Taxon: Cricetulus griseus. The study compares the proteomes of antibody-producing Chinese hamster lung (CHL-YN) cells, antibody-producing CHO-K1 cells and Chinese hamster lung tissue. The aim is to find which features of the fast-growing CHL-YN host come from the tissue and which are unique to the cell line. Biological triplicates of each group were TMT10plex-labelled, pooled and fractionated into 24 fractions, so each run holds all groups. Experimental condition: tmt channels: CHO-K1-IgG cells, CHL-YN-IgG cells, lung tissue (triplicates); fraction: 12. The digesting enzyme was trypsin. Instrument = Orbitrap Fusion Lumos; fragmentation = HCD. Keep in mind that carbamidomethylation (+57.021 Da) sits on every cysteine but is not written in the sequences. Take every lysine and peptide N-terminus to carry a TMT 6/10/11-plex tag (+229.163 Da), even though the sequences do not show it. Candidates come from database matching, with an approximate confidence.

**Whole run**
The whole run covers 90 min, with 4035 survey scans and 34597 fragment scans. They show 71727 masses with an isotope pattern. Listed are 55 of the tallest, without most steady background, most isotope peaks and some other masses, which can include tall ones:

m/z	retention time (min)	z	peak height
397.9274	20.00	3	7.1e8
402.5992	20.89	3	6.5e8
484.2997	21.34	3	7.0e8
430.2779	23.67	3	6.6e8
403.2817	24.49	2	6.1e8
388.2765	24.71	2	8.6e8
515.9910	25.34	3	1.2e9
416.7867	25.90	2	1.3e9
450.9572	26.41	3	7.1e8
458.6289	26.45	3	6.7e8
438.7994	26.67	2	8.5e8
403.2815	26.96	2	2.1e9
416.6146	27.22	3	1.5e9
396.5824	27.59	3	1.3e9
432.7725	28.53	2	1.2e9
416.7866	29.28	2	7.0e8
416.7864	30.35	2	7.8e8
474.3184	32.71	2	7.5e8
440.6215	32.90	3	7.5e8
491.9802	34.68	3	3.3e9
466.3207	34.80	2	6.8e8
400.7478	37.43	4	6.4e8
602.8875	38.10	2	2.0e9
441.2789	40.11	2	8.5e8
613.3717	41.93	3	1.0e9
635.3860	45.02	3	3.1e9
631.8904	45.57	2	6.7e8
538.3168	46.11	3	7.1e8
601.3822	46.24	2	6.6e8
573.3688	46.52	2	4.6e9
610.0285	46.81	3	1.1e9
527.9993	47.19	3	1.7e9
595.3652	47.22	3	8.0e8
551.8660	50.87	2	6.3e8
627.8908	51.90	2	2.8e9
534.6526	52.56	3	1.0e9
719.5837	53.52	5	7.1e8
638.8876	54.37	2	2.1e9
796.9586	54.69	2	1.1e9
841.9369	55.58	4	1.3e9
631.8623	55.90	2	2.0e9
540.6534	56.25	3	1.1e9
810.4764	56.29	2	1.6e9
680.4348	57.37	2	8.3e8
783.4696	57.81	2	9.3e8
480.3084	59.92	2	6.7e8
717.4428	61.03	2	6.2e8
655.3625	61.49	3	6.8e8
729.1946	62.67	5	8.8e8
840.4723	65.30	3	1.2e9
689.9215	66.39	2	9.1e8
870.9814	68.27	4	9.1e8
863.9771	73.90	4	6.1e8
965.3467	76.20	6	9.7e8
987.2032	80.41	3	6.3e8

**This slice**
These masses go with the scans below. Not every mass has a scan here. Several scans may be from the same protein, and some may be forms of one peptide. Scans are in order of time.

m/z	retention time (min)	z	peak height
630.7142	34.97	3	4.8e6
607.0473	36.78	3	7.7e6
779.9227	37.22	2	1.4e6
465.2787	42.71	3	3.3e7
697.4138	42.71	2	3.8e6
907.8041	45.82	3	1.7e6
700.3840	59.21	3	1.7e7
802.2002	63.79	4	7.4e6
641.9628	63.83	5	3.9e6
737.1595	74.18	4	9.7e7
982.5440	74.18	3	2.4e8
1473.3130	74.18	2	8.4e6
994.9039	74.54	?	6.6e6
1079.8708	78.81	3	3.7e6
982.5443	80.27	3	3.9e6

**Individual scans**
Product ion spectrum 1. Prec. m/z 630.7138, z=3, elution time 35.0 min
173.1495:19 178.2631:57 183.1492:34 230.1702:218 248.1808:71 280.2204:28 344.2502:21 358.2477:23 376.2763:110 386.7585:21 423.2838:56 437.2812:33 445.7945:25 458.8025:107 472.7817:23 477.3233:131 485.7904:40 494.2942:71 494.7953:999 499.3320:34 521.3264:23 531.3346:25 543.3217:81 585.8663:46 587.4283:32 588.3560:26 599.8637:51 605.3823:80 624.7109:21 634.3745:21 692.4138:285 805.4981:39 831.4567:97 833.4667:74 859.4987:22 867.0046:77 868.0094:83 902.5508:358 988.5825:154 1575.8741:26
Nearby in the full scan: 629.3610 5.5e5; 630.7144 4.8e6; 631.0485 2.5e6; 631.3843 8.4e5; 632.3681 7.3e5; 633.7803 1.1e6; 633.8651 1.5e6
Best match: KQGTDPISQTK - 99%
Fragment ions: 230.1702 -> cleaved tag; 358.2477 -> b2++; 376.2763 -> y1; 386.7585 -> b3++; 437.2812 -> b4++; 477.3233 -> y2; 485.7904 -> b5-H2O++; 494.7953 -> b5++; 543.3217 -> b6++; 587.4283 -> b1; 588.3560 -> y3-NH3; 599.8637 -> b7++; 605.3823 -> y3; 624.7109 -> p-H2O+++; 634.3745 -> b8-H2O++; 692.4138 -> y4; 805.4981 -> y5; 902.5508 -> y6; 988.5825 -> b5

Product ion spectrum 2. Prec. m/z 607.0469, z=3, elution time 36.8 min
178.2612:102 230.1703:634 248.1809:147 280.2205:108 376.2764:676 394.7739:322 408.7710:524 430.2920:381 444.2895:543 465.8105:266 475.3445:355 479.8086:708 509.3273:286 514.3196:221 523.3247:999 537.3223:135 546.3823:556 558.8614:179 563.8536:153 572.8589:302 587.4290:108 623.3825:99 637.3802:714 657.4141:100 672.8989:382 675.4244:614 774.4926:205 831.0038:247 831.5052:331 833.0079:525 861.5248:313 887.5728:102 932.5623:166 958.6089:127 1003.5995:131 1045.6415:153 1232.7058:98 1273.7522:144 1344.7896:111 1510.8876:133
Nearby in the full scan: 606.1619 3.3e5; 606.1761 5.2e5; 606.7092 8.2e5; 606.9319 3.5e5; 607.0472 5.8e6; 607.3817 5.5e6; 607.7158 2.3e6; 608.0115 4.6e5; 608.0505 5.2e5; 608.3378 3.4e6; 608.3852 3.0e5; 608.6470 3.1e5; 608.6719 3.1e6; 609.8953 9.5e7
Best match: KTQAASVEAVK - 99%
Fragment ions: 230.1703 -> cleaved tag; 376.2764 -> y1; 408.7710 -> b3++; 444.2895 -> b4++; 475.3445 -> y2; 479.8086 -> b5++; 514.3196 -> b6-H2O++; 523.3247 -> b6++; 546.3823 -> y3; 563.8536 -> b7-H2O++; 572.8589 -> b7++; 587.4290 -> b1; 637.3802 -> b8++; 657.4141 -> y4-H2O; 672.8989 -> b9++; 675.4244 -> y4; 774.4926 -> y5; 861.5248 -> y6; 887.5728 -> b4; 932.5623 -> y7; 958.6089 -> b5; 1003.5995 -> y8; 1045.6415 -> b6; 1232.7058 -> y10; 1273.7522 -> b8; 1344.7896 -> b9

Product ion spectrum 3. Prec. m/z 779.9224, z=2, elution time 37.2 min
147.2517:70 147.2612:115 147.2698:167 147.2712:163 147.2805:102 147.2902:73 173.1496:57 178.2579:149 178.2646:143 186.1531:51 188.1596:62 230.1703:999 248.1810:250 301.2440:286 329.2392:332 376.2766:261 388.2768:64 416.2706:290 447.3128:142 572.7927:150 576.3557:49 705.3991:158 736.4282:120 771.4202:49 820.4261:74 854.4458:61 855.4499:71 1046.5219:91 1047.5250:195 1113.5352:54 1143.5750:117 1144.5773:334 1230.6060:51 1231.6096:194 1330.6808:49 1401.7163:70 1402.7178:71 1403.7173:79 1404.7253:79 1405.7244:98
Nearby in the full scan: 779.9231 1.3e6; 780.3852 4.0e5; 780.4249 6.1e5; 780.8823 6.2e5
Best match: VSPPEDEEAK - 99%
Fragment ions: 230.1703 -> cleaved tag; 301.2440 -> a1; 329.2392 -> b1; 376.2766 -> y1; 388.2768 -> a2; 416.2706 -> b2; 447.3128 -> y2; 576.3557 -> y3; 705.3991 -> y4; 820.4261 -> y5; 854.4458 -> b6; 1046.5219 -> y7; 1143.5750 -> y8; 1230.6060 -> y9

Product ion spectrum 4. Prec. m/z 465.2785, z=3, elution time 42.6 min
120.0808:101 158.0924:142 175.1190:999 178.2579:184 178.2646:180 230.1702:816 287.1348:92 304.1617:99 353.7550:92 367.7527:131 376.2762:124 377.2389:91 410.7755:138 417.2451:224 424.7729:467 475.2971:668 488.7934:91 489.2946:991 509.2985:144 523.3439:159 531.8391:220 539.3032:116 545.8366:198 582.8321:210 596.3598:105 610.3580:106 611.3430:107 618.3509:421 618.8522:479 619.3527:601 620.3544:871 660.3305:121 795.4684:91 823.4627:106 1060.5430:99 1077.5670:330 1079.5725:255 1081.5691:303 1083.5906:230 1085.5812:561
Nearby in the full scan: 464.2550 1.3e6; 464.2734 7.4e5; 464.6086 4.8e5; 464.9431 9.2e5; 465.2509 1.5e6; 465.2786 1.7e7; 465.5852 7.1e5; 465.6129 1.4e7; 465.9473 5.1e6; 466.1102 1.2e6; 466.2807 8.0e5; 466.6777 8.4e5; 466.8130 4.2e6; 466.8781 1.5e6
Best match: FKNELER - 99%
Fragment ions: 120.0808 -> imm F; 158.0924 -> y1-NH3; 175.1190 -> y1; 230.1702 -> cleaved tag; 287.1348 -> y2-NH3; 304.1617 -> y2; 367.7527 -> b2++; 377.2389 -> b1; 417.2451 -> y3; 424.7729 -> b3++; 489.2946 -> b4++; 509.2985 -> y6++; 545.8366 -> b5++; 610.3580 -> b6++; 660.3305 -> y5

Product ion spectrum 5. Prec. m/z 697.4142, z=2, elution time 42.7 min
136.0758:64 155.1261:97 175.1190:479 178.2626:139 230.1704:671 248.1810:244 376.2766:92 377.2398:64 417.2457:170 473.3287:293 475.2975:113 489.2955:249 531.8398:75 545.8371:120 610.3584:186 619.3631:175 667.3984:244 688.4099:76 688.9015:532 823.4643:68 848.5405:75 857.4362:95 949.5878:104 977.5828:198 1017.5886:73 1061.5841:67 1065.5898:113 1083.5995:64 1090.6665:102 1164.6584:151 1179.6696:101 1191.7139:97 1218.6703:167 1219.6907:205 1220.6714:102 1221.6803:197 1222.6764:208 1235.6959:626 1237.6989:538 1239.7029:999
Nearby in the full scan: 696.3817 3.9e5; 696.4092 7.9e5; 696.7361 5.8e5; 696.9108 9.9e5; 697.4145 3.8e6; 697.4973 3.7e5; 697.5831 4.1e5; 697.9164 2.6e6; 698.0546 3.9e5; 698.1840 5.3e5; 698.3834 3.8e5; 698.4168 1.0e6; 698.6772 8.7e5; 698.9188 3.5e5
The same neutral mass as scan 4, in a different charge state and at about the same time. Recurring here: scan 4's b1, b4++, b5++, b6++, y1 and y3.
Best match: FKNELER - 98%
Fragment ions: 175.1190 -> y1; 230.1704 -> cleaved tag; 377.2398 -> b1; 417.2457 -> y3; 489.2955 -> b4++; 545.8371 -> b5++; 610.3584 -> b6++; 688.4099 -> p-H2O++; 688.9015 -> p-NH3++; 848.5405 -> b3; 949.5878 -> a4; 977.5828 -> b4; 1017.5886 -> y6; 1090.6665 -> b5

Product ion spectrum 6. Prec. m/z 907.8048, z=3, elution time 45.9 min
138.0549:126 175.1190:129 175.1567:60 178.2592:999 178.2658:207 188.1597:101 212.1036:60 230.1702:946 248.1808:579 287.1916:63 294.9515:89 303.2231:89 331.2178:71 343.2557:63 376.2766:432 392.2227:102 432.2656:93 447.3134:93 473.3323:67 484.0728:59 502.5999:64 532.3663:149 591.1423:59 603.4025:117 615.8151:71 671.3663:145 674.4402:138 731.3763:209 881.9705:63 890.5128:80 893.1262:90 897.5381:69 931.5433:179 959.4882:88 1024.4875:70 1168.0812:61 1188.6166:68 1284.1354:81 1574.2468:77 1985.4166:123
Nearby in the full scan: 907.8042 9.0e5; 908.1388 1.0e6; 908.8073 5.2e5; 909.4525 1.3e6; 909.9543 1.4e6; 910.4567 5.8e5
Best match: TTPSDVERDGTSLNESEAAGVK - 90%
Fragment ions: 230.1702 -> cleaved tag; 303.2231 -> a1; 331.2178 -> b1; 376.2766 -> y1; 432.2656 -> b2; 532.3663 -> y3; 603.4025 -> y4; 615.8151 -> b9++; 674.4402 -> y5; 731.3763 -> b5; 890.5128 -> y7; 959.4882 -> b7; 1024.4875 -> b17++

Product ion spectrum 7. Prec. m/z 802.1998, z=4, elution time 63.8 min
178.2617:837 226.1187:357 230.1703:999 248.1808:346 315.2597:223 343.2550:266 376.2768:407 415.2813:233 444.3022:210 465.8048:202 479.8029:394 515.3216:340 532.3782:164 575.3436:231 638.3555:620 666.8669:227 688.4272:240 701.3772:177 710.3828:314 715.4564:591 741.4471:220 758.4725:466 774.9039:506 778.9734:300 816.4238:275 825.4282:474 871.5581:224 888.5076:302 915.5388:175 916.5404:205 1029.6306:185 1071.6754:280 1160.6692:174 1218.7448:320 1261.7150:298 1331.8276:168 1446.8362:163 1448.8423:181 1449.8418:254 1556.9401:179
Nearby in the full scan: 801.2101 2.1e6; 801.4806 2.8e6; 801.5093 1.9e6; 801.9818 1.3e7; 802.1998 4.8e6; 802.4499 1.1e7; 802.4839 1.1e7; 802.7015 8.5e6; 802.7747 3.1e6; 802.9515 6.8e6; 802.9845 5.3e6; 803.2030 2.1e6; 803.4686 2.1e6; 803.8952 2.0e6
Best match: KIEEAMDGSETPQLFTVLPEKR - 99%
Fragment ions: 226.1187 -> internal PQ; 230.1703 -> cleaved tag; 415.2813 -> b3++; 479.8029 -> b4++; 515.3216 -> b5++; 532.3782 -> y2; 638.3555 -> b7++; 666.8669 -> b8++; 701.3772 -> b9-H2O++; 710.3828 -> b9++; 741.4471 -> y4-NH3; 758.4725 -> y4; 774.9039 -> b10++; 778.9734 -> y11++; 816.4238 -> b11-H2O++; 825.4282 -> b11++; 871.5581 -> y5; 1029.6306 -> b5; 1071.6754 -> y7; 1160.6692 -> b6; 1218.7448 -> y8; 1331.8276 -> y9; 1556.9401 -> y11

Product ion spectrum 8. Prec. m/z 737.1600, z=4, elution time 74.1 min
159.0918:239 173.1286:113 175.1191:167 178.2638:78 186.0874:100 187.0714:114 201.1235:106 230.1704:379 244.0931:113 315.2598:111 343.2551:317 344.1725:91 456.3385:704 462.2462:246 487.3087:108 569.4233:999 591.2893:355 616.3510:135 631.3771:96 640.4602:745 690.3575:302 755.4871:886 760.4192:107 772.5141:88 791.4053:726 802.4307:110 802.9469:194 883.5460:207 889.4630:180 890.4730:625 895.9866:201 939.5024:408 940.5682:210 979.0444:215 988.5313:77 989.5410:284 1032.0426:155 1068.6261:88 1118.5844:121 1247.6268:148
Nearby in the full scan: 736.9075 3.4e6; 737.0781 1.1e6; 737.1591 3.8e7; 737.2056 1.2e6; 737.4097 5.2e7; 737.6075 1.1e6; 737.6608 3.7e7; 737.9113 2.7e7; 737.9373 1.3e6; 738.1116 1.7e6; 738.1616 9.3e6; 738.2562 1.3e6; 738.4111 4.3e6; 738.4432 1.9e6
Best match: ILLADQGQSWKEEVVTVETWR - 99%
Fragment ions: 159.0918 -> imm W; 173.1286 -> internal VT-CO; 175.1191 -> y1; 186.0874 -> internal QG; 187.0714 -> internal AD; 201.1235 -> internal VT; 230.1704 -> cleaved tag; 244.0931 -> internal DQ; 315.2598 -> a1; 343.2551 -> b1; 344.1725 -> y2-NH3; 456.3385 -> b2; 462.2462 -> y3; 487.3087 -> internal KE; 569.4233 -> b3; 591.2893 -> y4; 616.3510 -> internal KEE; 631.3771 -> internal SWK; 640.4602 -> b4; 690.3575 -> y5; 755.4871 -> b5; 760.4192 -> internal SWKE; 791.4053 -> y6; 802.4307 -> internal WKEE; 802.9469 -> y11++; 883.5460 -> b6; 890.4730 -> y7; 895.9866 -> y12++; 939.5024 -> y13++; 940.5682 -> b7; 979.0444 -> b13++; 989.5410 -> y8; 1032.0426 -> y15++; 1068.6261 -> b8; 1118.5844 -> y9; 1247.6268 -> y10

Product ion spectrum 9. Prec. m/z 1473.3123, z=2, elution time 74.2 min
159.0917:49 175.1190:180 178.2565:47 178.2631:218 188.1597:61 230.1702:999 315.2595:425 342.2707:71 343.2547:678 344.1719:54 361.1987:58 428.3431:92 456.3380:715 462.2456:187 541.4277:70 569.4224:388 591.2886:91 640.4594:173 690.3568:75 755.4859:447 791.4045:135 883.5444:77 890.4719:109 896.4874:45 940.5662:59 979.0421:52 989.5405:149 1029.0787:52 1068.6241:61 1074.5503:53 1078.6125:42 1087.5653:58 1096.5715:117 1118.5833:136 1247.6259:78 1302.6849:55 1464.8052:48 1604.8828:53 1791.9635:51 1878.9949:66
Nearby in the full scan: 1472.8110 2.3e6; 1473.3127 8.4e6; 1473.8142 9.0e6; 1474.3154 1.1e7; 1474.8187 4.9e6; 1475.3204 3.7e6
The same neutral mass as scan 8, at another charge and at about the same time. Recurring here: that scan's y3, y4, y5, y6, y7, y8, y9 and y10.
Best match: ILLADQGQSWKEEVVTVETWR - 99%
Fragment ions: 159.0917 -> imm W; 175.1190 -> y1; 230.1702 -> cleaved tag; 315.2595 -> a1; 343.2547 -> b1; 344.1719 -> y2-NH3; 361.1987 -> y2; 428.3431 -> a2; 456.3380 -> b2; 462.2456 -> y3; 541.4277 -> a3; 569.4224 -> b3; 591.2886 -> y4; 640.4594 -> b4; 690.3568 -> y5; 755.4859 -> b5; 791.4045 -> y6; 883.5444 -> b6; 890.4719 -> y7; 940.5662 -> b7; 979.0421 -> b13++; 989.5405 -> y8; 1068.6241 -> b8; 1087.5653 -> y16-NH3++; 1118.5833 -> y9; 1247.6259 -> y10; 1464.8052 -> p-NH3++; 1604.8828 -> y11

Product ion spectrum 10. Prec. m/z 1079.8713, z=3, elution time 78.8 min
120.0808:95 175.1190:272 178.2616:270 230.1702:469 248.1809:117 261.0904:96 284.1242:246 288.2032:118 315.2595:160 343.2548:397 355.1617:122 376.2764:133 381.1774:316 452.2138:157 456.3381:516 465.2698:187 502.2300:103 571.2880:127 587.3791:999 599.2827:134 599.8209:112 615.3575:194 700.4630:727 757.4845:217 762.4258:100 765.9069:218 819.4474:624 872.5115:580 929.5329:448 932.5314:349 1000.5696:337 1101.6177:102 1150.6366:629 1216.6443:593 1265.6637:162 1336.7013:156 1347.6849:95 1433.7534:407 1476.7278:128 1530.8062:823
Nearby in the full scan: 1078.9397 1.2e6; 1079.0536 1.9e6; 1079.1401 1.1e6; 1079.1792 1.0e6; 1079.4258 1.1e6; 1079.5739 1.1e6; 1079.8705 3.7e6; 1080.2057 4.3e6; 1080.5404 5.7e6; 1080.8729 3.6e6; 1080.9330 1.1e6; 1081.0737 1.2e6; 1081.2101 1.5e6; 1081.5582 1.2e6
Best match: IIMIGDGATDMEACPPADAFIGFGGNVIR - 99%
Fragment ions: 120.0808 -> imm F; 175.1190 -> y1; 230.1702 -> cleaved tag; 261.0904 -> internal ME; 284.1242 -> internal PAD; 288.2032 -> y2; 315.2595 -> a1; 343.2548 -> b1; 355.1617 -> internal PADA; 381.1774 -> internal PPAD; 452.2138 -> internal PPADA; 456.3381 -> b2; 502.2300 -> internal PADAF; 587.3791 -> b3; 599.2827 -> internal PPADAF; 615.3575 -> y6; 700.4630 -> b4; 757.4845 -> b5; 762.4258 -> y7; 765.9069 -> y15++; 819.4474 -> y8; 872.5115 -> b6; 929.5329 -> b7; 932.5314 -> y9; 1000.5696 -> b8; 1101.6177 -> b9; 1150.6366 -> y11; 1216.6443 -> b10; 1265.6637 -> y12; 1336.7013 -> y13; 1347.6849 -> b11; 1433.7534 -> y14; 1476.7278 -> b12; 1530.8062 -> y15

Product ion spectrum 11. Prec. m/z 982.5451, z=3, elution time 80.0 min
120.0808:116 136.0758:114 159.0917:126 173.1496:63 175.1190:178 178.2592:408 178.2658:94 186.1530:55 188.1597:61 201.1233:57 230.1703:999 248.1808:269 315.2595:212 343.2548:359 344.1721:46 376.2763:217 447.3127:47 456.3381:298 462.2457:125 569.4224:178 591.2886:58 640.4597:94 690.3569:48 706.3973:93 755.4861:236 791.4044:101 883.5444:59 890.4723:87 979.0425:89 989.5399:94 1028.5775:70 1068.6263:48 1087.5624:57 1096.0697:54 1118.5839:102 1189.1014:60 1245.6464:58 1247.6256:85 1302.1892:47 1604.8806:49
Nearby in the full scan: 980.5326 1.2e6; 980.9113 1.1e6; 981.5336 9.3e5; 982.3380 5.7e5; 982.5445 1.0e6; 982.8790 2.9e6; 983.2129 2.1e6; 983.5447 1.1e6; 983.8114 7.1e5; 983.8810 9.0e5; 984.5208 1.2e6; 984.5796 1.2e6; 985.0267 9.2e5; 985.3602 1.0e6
Same neutral mass as scan 8, in a different charge state, but 6 min later. Shared peaks include scan 8's y3, y4, y5, y6, y7, y8, y9 and y10.
Best match: ILLADQGQSWKEEVVTVETWR - 99%
Fragment ions: 159.0917 -> imm W; 175.1190 -> y1; 201.1233 -> internal VT; 230.1703 -> cleaved tag; 315.2595 -> a1; 343.2548 -> b1; 344.1721 -> y2-NH3; 456.3381 -> b2; 462.2457 -> y3; 569.4224 -> b3; 591.2886 -> y4; 640.4597 -> b4; 690.3569 -> y5; 755.4861 -> b5; 791.4044 -> y6; 883.5444 -> b6; 890.4723 -> y7; 979.0425 -> b13++; 989.5399 -> y8; 1028.5775 -> b14++; 1068.6263 -> b8; 1087.5624 -> y16-NH3++; 1096.0697 -> y16++; 1118.5839 -> y9; 1189.1014 -> y18++; 1245.6464 -> y19++; 1247.6256 -> y10; 1302.1892 -> y20++; 1604.8806 -> y11

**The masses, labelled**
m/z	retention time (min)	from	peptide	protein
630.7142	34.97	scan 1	KQGTDPISQTK	Kinesin light chain (A0A061IMU2)
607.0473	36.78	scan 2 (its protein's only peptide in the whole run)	KTQAASVEAVK	Pold2 (rests on one peptide)
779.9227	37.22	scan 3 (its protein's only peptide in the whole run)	VSPPEDEEAK	Sugp1 (rests on one peptide)
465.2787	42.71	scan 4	FKNELER	Eif2s3
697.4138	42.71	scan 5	FKNELER	Eif2s3
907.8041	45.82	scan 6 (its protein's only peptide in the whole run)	TTPSDVERDGTSLNESEAAGVK	Stard13 (rests on one peptide)
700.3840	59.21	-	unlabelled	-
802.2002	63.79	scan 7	KIEEAMDGSETPQLFTVLPEKR	Splicing factor 3B subunit 2 (G3I2F2)
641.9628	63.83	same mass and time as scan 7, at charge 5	KIEEAMDGSETPQLFTVLPEKR	Splicing factor 3B subunit 2 (G3I2F2)
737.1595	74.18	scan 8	ILLADQGQSWKEEVVTVETWR	Gstp1
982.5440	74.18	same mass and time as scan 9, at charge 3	ILLADQGQSWKEEVVTVETWR	Gstp1
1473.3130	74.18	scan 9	ILLADQGQSWKEEVVTVETWR	Gstp1
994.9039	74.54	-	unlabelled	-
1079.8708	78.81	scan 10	IIMIGDGATDMEACPPADAFIGFGGNVIR	Phosphoserine phosphatase (G3I2M2)
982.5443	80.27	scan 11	ILLADQGQSWKEEVVTVETWR	Gstp1